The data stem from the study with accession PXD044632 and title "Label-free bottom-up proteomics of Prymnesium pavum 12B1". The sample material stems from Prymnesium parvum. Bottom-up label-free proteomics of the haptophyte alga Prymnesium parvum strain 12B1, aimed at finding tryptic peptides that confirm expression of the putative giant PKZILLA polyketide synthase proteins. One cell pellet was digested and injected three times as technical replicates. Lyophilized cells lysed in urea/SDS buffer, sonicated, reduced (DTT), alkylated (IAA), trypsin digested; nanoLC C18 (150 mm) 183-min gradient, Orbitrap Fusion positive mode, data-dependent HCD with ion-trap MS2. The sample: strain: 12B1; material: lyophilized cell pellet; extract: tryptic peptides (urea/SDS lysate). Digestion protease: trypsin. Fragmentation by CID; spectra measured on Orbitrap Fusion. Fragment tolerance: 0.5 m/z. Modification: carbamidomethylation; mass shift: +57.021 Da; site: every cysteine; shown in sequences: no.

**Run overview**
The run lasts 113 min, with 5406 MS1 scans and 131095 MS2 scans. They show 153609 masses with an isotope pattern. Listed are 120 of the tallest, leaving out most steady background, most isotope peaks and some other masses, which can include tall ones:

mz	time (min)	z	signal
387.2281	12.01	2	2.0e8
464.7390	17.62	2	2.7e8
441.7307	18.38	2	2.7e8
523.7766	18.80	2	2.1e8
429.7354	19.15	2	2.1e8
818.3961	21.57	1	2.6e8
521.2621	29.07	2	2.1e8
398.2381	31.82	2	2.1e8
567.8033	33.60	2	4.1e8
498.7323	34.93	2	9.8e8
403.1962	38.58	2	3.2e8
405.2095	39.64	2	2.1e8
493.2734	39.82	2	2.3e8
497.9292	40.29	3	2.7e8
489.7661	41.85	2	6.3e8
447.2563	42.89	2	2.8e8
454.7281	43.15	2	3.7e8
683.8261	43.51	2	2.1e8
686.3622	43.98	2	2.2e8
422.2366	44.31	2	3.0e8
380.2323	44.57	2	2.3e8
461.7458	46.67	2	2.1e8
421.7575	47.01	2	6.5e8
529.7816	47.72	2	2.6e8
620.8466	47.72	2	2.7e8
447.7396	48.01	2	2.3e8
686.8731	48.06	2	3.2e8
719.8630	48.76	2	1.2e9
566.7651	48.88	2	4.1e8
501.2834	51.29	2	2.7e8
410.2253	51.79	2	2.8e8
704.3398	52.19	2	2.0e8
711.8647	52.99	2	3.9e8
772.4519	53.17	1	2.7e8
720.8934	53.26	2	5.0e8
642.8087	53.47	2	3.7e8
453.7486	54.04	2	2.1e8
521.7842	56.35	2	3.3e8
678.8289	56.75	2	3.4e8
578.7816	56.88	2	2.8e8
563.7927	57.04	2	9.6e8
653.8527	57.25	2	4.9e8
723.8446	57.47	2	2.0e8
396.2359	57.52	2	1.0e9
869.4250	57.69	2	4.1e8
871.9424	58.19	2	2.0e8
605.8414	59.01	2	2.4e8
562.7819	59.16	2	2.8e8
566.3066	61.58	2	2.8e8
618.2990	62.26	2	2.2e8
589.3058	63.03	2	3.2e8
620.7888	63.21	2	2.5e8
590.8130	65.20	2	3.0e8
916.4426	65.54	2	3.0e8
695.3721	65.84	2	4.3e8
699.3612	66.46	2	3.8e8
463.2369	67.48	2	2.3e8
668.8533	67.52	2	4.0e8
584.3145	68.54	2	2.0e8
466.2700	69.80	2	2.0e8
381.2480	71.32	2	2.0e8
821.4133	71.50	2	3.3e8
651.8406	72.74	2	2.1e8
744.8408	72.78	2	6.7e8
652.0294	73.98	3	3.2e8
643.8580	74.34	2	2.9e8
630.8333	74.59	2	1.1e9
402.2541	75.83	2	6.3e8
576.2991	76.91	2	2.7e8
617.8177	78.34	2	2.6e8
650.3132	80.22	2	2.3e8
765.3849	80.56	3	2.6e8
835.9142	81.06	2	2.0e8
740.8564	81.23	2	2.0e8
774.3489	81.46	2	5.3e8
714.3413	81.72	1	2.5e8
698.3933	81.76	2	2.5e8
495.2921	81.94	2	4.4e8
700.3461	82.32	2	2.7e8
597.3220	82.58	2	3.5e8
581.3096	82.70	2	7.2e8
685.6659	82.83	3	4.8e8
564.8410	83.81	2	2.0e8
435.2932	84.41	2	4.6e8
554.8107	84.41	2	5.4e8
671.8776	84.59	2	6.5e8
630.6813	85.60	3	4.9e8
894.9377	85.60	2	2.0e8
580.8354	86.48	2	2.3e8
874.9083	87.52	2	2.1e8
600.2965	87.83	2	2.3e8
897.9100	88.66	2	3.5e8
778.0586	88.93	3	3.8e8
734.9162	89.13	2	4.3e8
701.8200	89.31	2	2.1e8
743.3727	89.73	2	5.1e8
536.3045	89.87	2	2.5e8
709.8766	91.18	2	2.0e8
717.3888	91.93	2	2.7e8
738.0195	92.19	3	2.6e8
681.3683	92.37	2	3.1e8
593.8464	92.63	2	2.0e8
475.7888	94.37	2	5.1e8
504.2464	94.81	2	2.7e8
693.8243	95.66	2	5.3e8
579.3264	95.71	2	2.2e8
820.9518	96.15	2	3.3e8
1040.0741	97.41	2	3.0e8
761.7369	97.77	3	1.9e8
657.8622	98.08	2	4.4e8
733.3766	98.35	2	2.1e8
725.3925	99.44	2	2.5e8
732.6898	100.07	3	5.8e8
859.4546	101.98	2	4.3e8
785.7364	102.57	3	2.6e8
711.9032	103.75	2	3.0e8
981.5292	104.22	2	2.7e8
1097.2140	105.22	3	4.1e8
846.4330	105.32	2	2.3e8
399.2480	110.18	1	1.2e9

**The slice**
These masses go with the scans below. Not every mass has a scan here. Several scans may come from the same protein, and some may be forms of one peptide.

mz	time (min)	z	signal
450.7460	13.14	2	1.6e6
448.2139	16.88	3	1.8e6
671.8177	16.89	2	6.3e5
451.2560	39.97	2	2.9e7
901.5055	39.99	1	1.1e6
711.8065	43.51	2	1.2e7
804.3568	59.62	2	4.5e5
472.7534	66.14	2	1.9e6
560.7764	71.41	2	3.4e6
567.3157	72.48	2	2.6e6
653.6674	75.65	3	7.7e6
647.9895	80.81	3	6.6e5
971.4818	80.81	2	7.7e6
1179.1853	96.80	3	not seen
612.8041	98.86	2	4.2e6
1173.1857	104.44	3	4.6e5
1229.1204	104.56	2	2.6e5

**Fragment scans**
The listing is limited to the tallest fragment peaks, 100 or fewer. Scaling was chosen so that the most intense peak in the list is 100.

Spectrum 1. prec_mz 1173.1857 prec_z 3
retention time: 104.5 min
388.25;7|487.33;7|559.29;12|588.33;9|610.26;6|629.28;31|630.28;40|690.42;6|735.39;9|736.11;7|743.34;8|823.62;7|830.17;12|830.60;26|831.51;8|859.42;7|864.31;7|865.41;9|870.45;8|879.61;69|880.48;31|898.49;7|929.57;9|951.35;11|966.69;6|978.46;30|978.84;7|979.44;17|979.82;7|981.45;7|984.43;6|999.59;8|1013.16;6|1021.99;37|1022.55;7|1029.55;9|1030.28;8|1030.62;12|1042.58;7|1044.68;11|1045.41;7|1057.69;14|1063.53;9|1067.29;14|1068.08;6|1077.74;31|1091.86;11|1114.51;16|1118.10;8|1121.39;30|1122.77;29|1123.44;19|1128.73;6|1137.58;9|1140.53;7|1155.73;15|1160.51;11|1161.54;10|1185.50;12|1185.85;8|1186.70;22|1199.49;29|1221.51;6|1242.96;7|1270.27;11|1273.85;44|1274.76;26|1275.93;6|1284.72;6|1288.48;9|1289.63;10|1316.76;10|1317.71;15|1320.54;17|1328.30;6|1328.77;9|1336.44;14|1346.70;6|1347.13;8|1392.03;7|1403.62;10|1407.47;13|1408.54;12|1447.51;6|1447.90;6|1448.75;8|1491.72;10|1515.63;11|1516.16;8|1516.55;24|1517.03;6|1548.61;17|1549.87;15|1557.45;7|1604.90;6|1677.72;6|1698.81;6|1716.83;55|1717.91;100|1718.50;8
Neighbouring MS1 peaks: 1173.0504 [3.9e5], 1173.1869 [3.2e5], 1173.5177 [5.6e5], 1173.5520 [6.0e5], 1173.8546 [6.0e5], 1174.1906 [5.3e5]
Fragment assignments: y3 (388.25) | y4 (487.33) | y5 (588.33) | y8 (879.61) | y9 (978.46) | y10 (1077.74) | y12 (1273.85) | y15++ (823.62) | y20++ (1091.86) | y23++ (1199.49) | b7 (864.31) | b8 (951.35) | b10 (1121.39) | b13 (1336.44) | b14 (1407.47) | b25++ (1320.54) | b29++ (1516.16) | b11-H2O (1160.51) | y6 or b6 (735.39) | y8 13C (880.48) | b11-H2O 13C (1161.54) | y12 13C (1274.76) | b14 13C (1408.54)
Call: CSCEPTESGIGGTASCSMENEPVVVGSFTVLQK
Reliability: 0.90
From: Uncharacterized protein (AB1Y20_012483, A0AB34ILI4)

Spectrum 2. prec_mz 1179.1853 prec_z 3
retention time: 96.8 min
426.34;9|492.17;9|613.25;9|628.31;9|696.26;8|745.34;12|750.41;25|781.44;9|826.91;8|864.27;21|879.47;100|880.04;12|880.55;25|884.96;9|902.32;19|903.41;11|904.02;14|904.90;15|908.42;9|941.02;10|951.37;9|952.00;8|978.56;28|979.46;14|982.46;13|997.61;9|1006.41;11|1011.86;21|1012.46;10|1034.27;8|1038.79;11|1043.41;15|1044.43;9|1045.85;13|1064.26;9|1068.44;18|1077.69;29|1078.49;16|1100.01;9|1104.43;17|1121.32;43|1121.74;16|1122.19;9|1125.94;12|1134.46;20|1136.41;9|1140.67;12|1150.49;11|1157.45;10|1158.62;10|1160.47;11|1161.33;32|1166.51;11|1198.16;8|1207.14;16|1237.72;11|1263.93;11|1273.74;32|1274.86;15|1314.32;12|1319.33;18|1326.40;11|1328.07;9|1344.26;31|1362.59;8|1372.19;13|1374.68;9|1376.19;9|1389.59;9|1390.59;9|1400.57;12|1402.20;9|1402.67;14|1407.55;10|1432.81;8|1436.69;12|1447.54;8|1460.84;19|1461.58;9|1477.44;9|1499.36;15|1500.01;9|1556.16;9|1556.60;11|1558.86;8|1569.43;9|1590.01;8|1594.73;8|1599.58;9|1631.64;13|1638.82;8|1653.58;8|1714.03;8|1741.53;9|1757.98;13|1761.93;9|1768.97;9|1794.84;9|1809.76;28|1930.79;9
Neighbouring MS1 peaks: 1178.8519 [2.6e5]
Fragment assignments: y8 (879.47) | y9 (978.56) | y10 (1077.69) | y12 (1273.74) | y13 (1402.67) | y19++ (1064.26) | y20++ (1100.01) | y23++ (1207.14) | y24++ (1263.93) | y29++ (1499.36) | b7 (864.27) | b8 (951.37) | b10 (1121.32) | b14 (1407.55) | b25++ (1328.07) | b11-H2O (1160.47) | a11 or y21++ (1150.49) | y9 13C (979.46) | y10 13C (1078.49) | y12 13C (1274.86)
Call: CSCEPTESGIGGTASCSM[+15.9949]ENEPVVVGSFTVLQK via the M+2 peak
Reliability: 0.90
From: Uncharacterized protein (AB1Y20_012483, A0AB34ILI4)

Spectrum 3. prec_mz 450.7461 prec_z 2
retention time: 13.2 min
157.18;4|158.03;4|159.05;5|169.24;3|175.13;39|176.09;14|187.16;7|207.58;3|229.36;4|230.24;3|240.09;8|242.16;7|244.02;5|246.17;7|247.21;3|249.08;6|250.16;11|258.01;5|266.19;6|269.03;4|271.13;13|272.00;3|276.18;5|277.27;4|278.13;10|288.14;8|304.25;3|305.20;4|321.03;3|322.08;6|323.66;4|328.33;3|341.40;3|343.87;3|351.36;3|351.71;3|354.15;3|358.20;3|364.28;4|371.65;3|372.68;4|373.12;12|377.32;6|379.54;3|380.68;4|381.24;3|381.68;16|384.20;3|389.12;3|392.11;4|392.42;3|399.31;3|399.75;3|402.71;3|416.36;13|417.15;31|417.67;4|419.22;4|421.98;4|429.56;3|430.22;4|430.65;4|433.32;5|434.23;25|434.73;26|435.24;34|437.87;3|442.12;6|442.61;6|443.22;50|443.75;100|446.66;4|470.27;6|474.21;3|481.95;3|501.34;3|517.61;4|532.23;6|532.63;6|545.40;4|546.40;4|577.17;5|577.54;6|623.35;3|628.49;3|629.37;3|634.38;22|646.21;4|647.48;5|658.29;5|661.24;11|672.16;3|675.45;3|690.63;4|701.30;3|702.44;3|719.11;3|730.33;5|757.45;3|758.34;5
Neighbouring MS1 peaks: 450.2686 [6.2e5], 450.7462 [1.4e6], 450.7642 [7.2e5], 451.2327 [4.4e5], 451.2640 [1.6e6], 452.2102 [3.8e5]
Fragment assignments: -
Call: no confident match

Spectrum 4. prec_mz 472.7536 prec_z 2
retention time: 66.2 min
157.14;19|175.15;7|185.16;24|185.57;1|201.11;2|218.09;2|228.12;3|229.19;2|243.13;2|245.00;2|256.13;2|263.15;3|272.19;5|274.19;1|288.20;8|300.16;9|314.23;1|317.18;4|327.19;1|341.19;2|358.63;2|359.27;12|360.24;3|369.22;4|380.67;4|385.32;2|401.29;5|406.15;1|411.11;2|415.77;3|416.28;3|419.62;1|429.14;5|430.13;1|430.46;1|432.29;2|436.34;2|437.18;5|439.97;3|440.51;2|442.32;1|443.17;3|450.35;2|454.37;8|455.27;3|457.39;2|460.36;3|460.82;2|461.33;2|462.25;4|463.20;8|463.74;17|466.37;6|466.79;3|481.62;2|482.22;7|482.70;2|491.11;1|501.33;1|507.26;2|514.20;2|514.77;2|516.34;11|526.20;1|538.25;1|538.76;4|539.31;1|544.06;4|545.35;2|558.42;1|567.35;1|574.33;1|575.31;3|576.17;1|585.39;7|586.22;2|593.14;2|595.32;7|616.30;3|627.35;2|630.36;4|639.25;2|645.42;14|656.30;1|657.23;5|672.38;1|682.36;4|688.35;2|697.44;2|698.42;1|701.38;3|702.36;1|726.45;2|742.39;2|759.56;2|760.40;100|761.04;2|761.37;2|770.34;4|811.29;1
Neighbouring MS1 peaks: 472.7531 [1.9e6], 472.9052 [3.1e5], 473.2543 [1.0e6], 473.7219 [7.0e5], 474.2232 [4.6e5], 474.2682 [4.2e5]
Fragment assignments: y1 (175.15) | y2 (288.20) | y3 (401.29) | y4 (516.34) | y5 (645.42) | y6 (760.40) | b2 (185.16) | b3 (300.16) | b4 (429.14) | b6 (657.23) | b7 (770.34) | a3 (272.19) | a2 or y1-H2O (157.14) | prec-H2O++ (463.74) | b4 13C (430.13)
Call: ALDEDILR
Reliability: 0.99
From: Vps53 N-terminal domain-containing protein (AB1Y20_009447, A0AB34K1H0)

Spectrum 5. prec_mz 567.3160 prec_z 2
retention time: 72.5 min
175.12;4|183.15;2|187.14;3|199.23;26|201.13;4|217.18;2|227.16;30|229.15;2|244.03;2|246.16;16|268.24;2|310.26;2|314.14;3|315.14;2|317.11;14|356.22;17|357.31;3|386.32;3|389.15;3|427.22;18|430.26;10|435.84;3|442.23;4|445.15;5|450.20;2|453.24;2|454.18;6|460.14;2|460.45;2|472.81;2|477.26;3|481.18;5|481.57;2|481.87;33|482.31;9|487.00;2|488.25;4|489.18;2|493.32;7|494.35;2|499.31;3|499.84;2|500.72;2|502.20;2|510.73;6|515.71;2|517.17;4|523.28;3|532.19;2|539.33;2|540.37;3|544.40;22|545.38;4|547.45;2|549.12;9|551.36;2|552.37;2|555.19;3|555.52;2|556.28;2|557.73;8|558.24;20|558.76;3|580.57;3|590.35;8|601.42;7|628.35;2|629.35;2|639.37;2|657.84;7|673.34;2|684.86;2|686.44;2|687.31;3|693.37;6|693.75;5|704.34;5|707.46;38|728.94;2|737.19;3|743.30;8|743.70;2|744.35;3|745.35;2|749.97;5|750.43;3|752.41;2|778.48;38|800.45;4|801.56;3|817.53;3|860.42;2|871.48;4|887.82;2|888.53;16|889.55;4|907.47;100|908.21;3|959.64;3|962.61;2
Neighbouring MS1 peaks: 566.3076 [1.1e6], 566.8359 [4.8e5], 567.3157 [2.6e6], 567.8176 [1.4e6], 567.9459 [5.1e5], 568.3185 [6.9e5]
Fragment assignments: y1 (175.12) | y2 (246.16) | y3 (317.11) | y4 (430.26) | y5 (544.40) | y6 (707.46) | y7 (778.48) | y8 (907.47) | b2 (227.16) | b3 (356.22) | b4 (427.22) | b5 (590.35) | b6 (704.34) | b7 (817.53) | b8 (888.53) | b9 (959.64) | b6-NH3 (687.31) | b7-NH3 (800.45) | b8-NH3 (871.48) | a2 (199.23) | prec-H2O++ (558.24) | b3 13C (357.31) | y5 13C (545.38) | b7-NH3 13C (801.56)
Call: LLEAYNLAAR
Reliability: 0.99
From: Vps53 N-terminal domain-containing protein (AB1Y20_009447, A0AB34K1H0)

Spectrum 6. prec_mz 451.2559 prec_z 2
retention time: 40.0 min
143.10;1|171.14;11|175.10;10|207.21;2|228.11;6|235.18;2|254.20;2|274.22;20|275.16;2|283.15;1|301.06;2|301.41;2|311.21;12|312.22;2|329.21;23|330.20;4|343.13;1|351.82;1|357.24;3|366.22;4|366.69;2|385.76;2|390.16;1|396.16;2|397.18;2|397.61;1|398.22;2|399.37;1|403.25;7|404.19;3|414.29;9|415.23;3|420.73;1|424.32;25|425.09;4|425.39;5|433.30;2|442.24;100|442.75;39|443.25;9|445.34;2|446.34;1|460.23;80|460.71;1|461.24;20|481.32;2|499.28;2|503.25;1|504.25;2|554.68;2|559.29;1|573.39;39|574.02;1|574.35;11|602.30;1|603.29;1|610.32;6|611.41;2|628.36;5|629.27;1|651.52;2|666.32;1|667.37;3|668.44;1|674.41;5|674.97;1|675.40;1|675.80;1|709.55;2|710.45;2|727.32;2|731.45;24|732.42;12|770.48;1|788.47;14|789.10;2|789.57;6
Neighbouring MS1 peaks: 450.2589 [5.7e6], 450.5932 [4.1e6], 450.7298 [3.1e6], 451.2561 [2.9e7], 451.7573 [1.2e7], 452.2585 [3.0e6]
Fragment assignments: y1 (175.10) | y2 (274.22) | y3 (403.25) | y4 (460.23) | y5 (573.39) | y6 (674.41) | y7 (731.45) | y7++ (366.22) | y8 (788.47) | b2 (171.14) | b3 (228.11) | b4 (329.21) | b7 (628.36) | b8 (727.32) | y7-H2O++ (357.24) | b4-H2O (311.21) | b5-H2O (424.32) | b6-H2O (481.32) | b7-H2O (610.32) | b8-H2O (709.55) | a5 (414.29) | prec-H2O++ (442.75) | b7-H2O 13C (611.41) | b7 13C (629.27) | y7 13C (732.42)
Call: LGGTIGEVR
Reliability: 0.99
From: Uncharacterized protein (AB1Y20_012483, A0AB34ILI4)

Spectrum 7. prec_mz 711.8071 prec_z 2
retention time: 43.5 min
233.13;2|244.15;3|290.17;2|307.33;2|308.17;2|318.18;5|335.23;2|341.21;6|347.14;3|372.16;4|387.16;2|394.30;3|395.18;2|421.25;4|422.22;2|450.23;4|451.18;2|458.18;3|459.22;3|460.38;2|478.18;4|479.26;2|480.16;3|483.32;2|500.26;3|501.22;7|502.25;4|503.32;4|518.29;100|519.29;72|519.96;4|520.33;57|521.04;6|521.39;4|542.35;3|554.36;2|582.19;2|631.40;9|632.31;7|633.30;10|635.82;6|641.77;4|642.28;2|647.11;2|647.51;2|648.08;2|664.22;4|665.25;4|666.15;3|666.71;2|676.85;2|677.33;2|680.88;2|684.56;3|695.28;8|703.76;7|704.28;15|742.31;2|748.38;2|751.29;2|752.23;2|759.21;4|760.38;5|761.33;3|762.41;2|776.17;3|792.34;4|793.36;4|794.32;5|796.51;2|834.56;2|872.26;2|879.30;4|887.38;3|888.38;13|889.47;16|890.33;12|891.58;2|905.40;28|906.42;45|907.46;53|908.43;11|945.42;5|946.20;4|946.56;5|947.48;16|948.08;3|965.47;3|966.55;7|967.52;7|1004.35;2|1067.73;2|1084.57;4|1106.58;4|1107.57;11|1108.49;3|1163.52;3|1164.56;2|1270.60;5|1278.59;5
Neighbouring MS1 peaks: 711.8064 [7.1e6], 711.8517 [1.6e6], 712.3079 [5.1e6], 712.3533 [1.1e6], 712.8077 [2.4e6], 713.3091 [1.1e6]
Fragment assignments: y3 (421.25) | y4 (518.29) | y5 (631.40) | y8 (945.42) | b3 (318.18) | b4 (478.18) | b6 (664.22) | b7 (792.34) | b8 (905.40) | y4-H2O (500.26) | y4-NH3 (501.22) | b8-H2O (887.38) | a4 (450.23) | y7 or b8-NH3 (888.38)
Call: GPYCGEQIPNCK
Reliability: 0.99
From: Uncharacterized protein (AB1Y20_012483, A0AB34ILI4)

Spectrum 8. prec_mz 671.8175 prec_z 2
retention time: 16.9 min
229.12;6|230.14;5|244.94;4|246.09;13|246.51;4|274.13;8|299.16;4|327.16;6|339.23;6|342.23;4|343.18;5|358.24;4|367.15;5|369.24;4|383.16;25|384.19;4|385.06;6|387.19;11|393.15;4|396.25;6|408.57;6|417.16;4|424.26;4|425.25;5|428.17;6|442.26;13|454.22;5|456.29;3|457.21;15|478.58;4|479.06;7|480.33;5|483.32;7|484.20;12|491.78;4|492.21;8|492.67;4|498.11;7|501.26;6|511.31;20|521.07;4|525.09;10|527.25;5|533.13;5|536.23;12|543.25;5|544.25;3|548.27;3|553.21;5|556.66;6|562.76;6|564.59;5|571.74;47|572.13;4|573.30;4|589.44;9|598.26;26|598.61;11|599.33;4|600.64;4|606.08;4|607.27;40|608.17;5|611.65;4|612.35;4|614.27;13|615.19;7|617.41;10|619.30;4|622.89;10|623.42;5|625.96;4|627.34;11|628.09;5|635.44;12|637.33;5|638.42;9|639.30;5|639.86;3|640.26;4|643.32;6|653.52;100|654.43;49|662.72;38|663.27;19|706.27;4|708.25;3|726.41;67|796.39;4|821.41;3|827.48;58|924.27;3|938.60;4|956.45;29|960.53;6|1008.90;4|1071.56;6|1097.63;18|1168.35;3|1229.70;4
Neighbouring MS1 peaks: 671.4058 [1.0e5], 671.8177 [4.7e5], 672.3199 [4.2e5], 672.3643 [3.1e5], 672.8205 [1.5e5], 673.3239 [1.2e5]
Fragment assignments: y2 (246.09) | y3 (383.16) | y4 (511.31) | y5 (598.26) | y7 (726.41) | y8 (827.48) | y9 (956.45) | y10 (1071.56) | y10++ (536.23) | y11++ (571.74) | y12 (1229.70) | b4 (387.19) | b6 (617.41) | b10 (960.53) | b11 (1097.63) | y2-NH3 (229.12) | b4-H2O (369.24) | prec-H2O++ (662.72) | y3 13C (384.19)
Call: LSADETGASQHAR
Reliability: 0.99
From: Vps53 N-terminal domain-containing protein (AB1Y20_009447, A0AB34K1H0)

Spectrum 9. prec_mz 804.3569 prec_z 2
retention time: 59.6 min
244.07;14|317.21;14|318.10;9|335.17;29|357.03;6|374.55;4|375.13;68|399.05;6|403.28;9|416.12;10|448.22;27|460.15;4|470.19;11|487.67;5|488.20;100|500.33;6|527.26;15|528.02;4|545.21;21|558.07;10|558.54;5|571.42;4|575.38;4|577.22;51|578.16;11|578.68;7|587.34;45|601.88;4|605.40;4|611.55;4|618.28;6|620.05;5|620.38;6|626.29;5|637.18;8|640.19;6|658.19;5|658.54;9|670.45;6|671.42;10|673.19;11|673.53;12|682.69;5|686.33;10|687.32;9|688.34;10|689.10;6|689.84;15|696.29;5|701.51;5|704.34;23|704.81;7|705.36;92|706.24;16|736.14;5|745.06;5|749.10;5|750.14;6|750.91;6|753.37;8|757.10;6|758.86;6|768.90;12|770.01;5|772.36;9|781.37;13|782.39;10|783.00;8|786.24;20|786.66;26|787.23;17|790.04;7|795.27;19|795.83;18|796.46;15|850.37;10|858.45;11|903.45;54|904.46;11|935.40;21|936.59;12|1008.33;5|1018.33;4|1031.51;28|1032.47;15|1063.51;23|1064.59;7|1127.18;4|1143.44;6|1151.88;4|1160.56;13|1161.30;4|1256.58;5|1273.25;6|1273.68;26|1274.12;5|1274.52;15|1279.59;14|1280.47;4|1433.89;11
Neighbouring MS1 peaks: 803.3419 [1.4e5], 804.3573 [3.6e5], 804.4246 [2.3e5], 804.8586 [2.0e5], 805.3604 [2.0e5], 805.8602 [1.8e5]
Fragment assignments: y2 (335.17) | y3 (448.22) | y4 (577.22) | y5 (705.36) | y7 (935.40) | y8 (1063.51) | y10 (1279.59) | y11++ (704.34) | y12++ (768.90) | b4 (416.12) | b5 (545.21) | b6 (673.19) | b8 (903.45) | b9 (1031.51) | b10 (1160.56) | b11 (1273.68) | y2-H2O (317.21) | y5-NH3 (688.34) | b5-H2O (527.26) | b7-H2O (786.24) | b10-NH3 (1143.44) | b11-NH3 (1256.58) | prec-H2O++ (795.27) | y4 13C (578.16) | y5 13C (706.24) | b8 13C (904.46) | y7 13C (936.59) | b9 13C (1032.47) | y8 13C (1064.59) | y10 13C (1280.47)
Call: AEQSEQMVQEICR
Reliability: 0.99
From: Vps53 N-terminal domain-containing protein (AB1Y20_009447, A0AB34K1H0)

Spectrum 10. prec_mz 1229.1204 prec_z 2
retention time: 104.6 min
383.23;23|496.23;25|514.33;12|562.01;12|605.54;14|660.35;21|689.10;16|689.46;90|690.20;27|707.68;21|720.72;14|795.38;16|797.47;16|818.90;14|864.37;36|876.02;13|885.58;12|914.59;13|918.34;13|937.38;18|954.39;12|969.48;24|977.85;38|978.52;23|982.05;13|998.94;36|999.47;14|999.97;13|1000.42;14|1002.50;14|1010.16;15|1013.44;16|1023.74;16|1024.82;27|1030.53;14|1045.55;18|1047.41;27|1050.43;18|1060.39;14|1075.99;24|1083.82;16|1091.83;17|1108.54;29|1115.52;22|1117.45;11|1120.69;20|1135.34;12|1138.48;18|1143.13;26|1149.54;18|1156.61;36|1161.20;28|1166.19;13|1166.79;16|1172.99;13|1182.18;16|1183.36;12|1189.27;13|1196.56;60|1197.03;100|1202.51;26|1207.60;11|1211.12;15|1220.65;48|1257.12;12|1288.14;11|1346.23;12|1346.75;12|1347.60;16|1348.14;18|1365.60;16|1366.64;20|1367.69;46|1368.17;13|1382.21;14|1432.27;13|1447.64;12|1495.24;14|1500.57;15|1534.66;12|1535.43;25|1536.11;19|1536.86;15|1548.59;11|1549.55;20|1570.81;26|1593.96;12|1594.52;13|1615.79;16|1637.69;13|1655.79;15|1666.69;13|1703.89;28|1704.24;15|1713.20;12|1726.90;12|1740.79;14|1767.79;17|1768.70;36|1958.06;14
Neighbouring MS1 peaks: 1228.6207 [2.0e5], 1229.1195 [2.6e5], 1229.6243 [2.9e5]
Fragment assignments: -
Call: no reliable match

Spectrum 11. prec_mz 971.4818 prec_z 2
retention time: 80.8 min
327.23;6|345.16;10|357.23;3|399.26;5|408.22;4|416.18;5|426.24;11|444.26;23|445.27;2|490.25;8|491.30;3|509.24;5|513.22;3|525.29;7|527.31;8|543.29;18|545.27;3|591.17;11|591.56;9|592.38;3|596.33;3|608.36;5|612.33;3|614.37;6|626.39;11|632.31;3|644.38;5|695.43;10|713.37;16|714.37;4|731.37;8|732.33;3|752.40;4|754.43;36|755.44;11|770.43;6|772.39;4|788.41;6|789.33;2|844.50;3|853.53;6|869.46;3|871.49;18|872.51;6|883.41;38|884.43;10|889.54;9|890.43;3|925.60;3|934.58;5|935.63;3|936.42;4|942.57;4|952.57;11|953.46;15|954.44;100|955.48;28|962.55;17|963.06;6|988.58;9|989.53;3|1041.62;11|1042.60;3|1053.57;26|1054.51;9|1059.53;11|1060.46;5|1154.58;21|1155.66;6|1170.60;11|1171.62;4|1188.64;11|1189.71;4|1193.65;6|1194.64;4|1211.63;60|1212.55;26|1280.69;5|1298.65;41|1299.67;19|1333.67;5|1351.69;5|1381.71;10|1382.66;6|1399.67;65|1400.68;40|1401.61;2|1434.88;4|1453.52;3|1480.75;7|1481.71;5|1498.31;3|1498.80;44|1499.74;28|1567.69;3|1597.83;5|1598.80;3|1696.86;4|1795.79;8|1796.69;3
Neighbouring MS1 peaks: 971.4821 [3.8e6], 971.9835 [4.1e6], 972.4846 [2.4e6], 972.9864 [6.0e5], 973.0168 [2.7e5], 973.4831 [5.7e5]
Fragment assignments: y4 (490.25) | y5 (591.17) | y6 (754.43) | y7 (883.41) | y8 (954.44) | y9 (1053.57) | y9++ (527.31) | y10 (1154.58) | y11 (1211.63) | y12 (1298.65) | y13 (1399.67) | y14 (1498.80) | y15 (1597.83) | b4 (345.16) | b5 (444.26) | b6 (543.29) | b7 (644.38) | b8 (731.37) | b9 (788.41) | b10 (889.54) | b11 (988.58) | b12 (1059.53) | b13 (1188.64) | b14 (1351.69) | b16 (1567.69) | b17 (1696.86) | b18 (1795.79) | y3-H2O (357.23) | y8-H2O (936.42) | y11-H2O (1193.65) | y12-H2O (1280.69) | y13-H2O (1381.71) | y14-H2O (1480.75) | b4-H2O (327.23) | b5-H2O (426.24) | b6-H2O (525.29) | b7-H2O (626.39) | b8-H2O (713.37) | b9-H2O (770.43) | b10-H2O (871.49) | b12-H2O (1041.62) | b13-H2O (1170.60) | b14-H2O (1333.67) | b15-H2O (1434.88) | a5 (416.18) | prec-H2O++ (962.55) | b5 13C (445.27) | y4 13C (491.30) | b8 13C (732.33) | y6 13C (755.44) | b9 13C (789.33) | b10-H2O 13C (872.51) | y7 13C (884.43) | b10 13C (890.43) | y8 13C (955.48) | b11 13C (989.53) | b12-H2O 13C (1042.60) | y9 13C (1054.51) | b12 13C (1060.46) | y10 13C (1155.66) | b13-H2O 13C (1171.62) | b13 13C (1189.71) | y11 13C (1212.55) | y12 13C (1299.67) | y13 13C (1400.68) | y14 13C (1499.74) | y15 13C (1598.80) | b18 13C (1796.69)
Call: VSSAVVTSGTVAEYTDEVK
Reliability: 0.99
From: Uncharacterized protein (AB1Y20_012483, A0AB34ILI4)

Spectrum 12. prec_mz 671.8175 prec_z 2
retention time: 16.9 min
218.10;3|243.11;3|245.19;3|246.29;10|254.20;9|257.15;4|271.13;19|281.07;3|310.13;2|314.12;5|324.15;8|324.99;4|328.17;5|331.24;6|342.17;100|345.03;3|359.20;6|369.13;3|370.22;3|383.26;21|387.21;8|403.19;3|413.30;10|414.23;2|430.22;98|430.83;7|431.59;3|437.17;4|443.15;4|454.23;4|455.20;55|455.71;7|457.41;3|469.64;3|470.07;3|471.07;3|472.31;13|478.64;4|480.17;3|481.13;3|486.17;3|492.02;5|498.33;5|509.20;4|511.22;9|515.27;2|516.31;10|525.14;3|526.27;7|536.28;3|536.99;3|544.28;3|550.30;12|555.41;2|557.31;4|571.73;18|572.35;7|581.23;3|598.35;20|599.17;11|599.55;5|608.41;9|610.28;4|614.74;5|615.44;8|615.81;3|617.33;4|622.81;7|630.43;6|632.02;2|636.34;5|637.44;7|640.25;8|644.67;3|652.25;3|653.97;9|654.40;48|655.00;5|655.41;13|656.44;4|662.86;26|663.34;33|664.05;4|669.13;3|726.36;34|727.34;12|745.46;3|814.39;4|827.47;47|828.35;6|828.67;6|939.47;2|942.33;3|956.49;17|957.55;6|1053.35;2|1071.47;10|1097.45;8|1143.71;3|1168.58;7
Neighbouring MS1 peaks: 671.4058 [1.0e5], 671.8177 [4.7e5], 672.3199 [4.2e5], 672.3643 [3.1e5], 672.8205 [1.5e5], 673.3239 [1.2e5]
The same precursor as scan 8 and at about the same time. Shared peaks include that scan's y3, y4, y5, y7, y8, y9, y10 and y11++.
Fragment assignments: y2 (246.29) | y3 (383.26) | y4 (511.22) | y5 (598.35) | y7 (726.36) | y8 (827.47) | y9 (956.49) | y10 (1071.47) | y11++ (571.73) | y12++ (615.44) | b4 (387.21) | b5 (516.31) | b6 (617.33) | b8 (745.46) | b11 (1097.45) | b12 (1168.58) | y9-NH3 (939.47) | b3-H2O (254.20) | b4-H2O (369.13) | b5-H2O (498.33) | b9-H2O (814.39) | a4 (359.20) | prec-H2O++ (662.86) | y8 13C (828.35) | y9 13C (957.55)
Call: LSADETGASQHAR
Reliability: 0.99
From: Vps53 N-terminal domain-containing protein (AB1Y20_009447, A0AB34K1H0)

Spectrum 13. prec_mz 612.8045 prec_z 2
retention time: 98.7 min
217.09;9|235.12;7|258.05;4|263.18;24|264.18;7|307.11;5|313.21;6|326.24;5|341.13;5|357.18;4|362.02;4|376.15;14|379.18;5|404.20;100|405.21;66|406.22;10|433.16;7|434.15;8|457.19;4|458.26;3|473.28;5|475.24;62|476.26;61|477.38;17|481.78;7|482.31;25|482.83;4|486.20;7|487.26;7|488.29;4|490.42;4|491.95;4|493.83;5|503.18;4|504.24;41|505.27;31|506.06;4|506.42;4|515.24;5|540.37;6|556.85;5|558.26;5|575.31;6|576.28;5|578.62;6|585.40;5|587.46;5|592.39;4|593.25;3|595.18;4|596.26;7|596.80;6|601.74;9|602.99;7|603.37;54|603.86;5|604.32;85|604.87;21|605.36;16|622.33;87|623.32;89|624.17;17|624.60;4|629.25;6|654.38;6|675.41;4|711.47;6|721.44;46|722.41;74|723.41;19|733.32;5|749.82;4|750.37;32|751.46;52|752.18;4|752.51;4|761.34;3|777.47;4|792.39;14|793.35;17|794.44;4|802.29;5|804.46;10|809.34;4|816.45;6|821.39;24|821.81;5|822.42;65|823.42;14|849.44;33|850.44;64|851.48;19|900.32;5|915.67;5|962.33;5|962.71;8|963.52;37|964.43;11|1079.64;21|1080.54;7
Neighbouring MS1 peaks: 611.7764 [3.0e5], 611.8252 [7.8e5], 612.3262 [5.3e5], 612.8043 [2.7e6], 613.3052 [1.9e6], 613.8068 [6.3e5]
Fragment assignments: y2 (307.11) | y3 (404.20) | y4 (475.24) | y5 (622.33) | y6 (721.44) | y7 (792.39) | y8 (849.44) | b2 (263.18) | b3 (376.15) | b4 (433.16) | b5 (504.24) | b6 (603.37) | b7 (750.37) | b8 (821.39) | y4-H2O (457.19) | b5-H2O (486.20) | b6-H2O (585.40) | a2 (235.12) | a6 (575.31)
Call: FDIGAVFAPCK
Reliability: 0.99
From: Uncharacterized protein (AB1Y20_012483, A0AB34ILI4)

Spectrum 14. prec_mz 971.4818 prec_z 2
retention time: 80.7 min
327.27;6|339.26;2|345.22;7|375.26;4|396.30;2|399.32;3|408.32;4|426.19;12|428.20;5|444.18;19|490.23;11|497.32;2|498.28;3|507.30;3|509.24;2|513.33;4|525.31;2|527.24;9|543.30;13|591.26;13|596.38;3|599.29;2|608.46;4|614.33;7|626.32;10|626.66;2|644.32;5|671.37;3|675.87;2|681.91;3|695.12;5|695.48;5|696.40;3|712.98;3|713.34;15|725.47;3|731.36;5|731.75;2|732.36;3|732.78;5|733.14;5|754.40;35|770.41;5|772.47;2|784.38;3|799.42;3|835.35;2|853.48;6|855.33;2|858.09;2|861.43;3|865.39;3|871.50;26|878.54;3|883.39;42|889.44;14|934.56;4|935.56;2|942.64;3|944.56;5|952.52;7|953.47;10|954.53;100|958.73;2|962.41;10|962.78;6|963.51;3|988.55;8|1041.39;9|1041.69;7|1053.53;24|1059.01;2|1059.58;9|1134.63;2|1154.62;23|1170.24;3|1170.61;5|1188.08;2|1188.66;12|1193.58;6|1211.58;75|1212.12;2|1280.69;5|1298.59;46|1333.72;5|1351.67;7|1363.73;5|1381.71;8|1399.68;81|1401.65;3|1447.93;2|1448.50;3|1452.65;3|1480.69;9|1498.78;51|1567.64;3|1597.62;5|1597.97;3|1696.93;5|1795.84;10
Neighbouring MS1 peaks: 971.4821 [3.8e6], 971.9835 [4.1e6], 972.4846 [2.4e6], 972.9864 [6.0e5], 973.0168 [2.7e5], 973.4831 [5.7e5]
The same precursor as scan 11 and at about the same time. Shared peaks include scan 11's y8, y9, y9++, y10, y11, y12, y13 and y14.
Fragment assignments: y3 (375.26) | y4 (490.23) | y5 (591.26) | y6 (754.40) | y7 (883.39) | y8 (954.53) | y9 (1053.53) | y9++ (527.24) | y10 (1154.62) | y11 (1211.58) | y12 (1298.59) | y13 (1399.68) | y14 (1498.78) | y15++ (799.42) | y17++ (878.54) | b4 (345.22) | b5 (444.18) | b6 (543.30) | b7 (644.32) | b8 (731.36) | b10 (889.44) | b11 (988.55) | b12 (1059.58) | b13 (1188.66) | b14 (1351.67) | b15 (1452.65) | b17 (1696.93) | b18 (1795.84) | y7-H2O (865.39) | y11-H2O (1193.58) | y12-H2O (1280.69) | y13-H2O (1381.71) | y14-H2O (1480.69) | b4-H2O (327.27) | b5-H2O (426.19) | b6-H2O (525.31) | b7-H2O (626.32) | b8-H2O (713.34) | b9-H2O (770.41) | b10-H2O (871.50) | b13-H2O (1170.61) | b14-H2O (1333.72) | a10 (861.43) | prec-H2O++ (962.41)
Call: VSSAVVTSGTVAEYTDEVK
Reliability: 0.99
From: Uncharacterized protein (AB1Y20_012483, A0AB34ILI4)

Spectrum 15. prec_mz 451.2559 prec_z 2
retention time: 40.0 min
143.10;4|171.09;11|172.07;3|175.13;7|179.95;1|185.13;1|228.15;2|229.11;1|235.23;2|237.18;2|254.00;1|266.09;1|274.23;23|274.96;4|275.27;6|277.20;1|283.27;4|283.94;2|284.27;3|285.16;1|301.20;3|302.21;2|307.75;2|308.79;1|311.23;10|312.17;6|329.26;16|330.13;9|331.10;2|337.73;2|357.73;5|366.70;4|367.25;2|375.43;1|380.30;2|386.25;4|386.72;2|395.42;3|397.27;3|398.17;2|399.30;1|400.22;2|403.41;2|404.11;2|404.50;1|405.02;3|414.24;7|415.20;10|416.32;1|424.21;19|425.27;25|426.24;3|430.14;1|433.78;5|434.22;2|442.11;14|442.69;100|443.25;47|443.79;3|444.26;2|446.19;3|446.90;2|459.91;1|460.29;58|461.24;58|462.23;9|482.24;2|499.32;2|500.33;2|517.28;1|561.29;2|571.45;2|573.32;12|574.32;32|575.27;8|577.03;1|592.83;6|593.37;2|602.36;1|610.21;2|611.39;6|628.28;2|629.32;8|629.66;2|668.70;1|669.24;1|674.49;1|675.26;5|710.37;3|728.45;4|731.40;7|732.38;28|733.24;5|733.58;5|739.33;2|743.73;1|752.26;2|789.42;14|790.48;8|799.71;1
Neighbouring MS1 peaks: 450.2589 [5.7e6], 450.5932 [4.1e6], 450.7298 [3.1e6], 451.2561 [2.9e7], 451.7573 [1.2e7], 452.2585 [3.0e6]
The same precursor as scan 6 and at about the same time. Shared peaks include that scan's b2, b3, b4, y1, y2, y4, y5 and y7.
Fragment assignments: y1 (175.13) | y2 (274.23) | y4 (460.29) | y5 (573.32) | y7 (731.40) | b2 (171.09) | b3 (228.15) | b4 (329.26) | b4-H2O (311.23) | b5-H2O (424.21) | a2 (143.10) | a4 (301.20) | a5 (414.24) | prec-H2O++ (442.69)
Call: LGGTIGEVR
Reliability: 0.99
From: Uncharacterized protein (AB1Y20_012483, A0AB34ILI4)

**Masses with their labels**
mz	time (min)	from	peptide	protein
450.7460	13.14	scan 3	not assigned	-
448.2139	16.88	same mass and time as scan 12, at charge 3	LSADETGASQHAR	Vps53 N-terminal domain-containing protein (A0AB34K1H0)
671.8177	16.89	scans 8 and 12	LSADETGASQHAR	Vps53 N-terminal domain-containing protein (A0AB34K1H0)
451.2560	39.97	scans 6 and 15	LGGTIGEVR	Uncharacterized protein (A0AB34ILI4)
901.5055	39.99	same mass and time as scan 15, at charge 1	LGGTIGEVR	Uncharacterized protein (A0AB34ILI4)
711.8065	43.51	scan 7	GPYCGEQIPNCK	Uncharacterized protein (A0AB34ILI4)
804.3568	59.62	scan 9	AEQSEQMVQEICR	Vps53 N-terminal domain-containing protein (A0AB34K1H0)
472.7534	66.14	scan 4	ALDEDILR	Vps53 N-terminal domain-containing protein (A0AB34K1H0)
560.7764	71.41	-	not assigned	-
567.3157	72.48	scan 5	LLEAYNLAAR	Vps53 N-terminal domain-containing protein (A0AB34K1H0)
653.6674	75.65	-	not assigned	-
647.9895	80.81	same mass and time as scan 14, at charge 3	VSSAVVTSGTVAEYTDEVK	Uncharacterized protein (A0AB34ILI4)
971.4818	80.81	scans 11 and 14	VSSAVVTSGTVAEYTDEVK	Uncharacterized protein (A0AB34ILI4)
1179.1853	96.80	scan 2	CSCEPTESGIGGTASCSM[+15.9949]ENEPVVVGSFTVLQK via the M+2 peak	Uncharacterized protein (A0AB34ILI4)
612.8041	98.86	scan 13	FDIGAVFAPCK	Uncharacterized protein (A0AB34ILI4)
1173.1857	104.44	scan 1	CSCEPTESGIGGTASCSMENEPVVVGSFTVLQK	Uncharacterized protein (A0AB34ILI4)
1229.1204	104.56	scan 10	not assigned	-

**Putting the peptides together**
- Scans 1, 2, 6, 7, 11, 13, 14 and 15: 5 peptides of Uncharacterized protein (AB1Y20_012483, A0AB34ILI4). These scans cover residues 38-70, 73-83, 199-210, 278-296 and 345-353 of its 437 residues.
- Scans 4, 5, 8, 9 and 12: 4 peptides of Vps53 N-terminal domain-containing protein (AB1Y20_009447, A0AB34K1H0). These scans cover residues 76-83, 120-132, 224-236 and 742-751 of its 764 residues.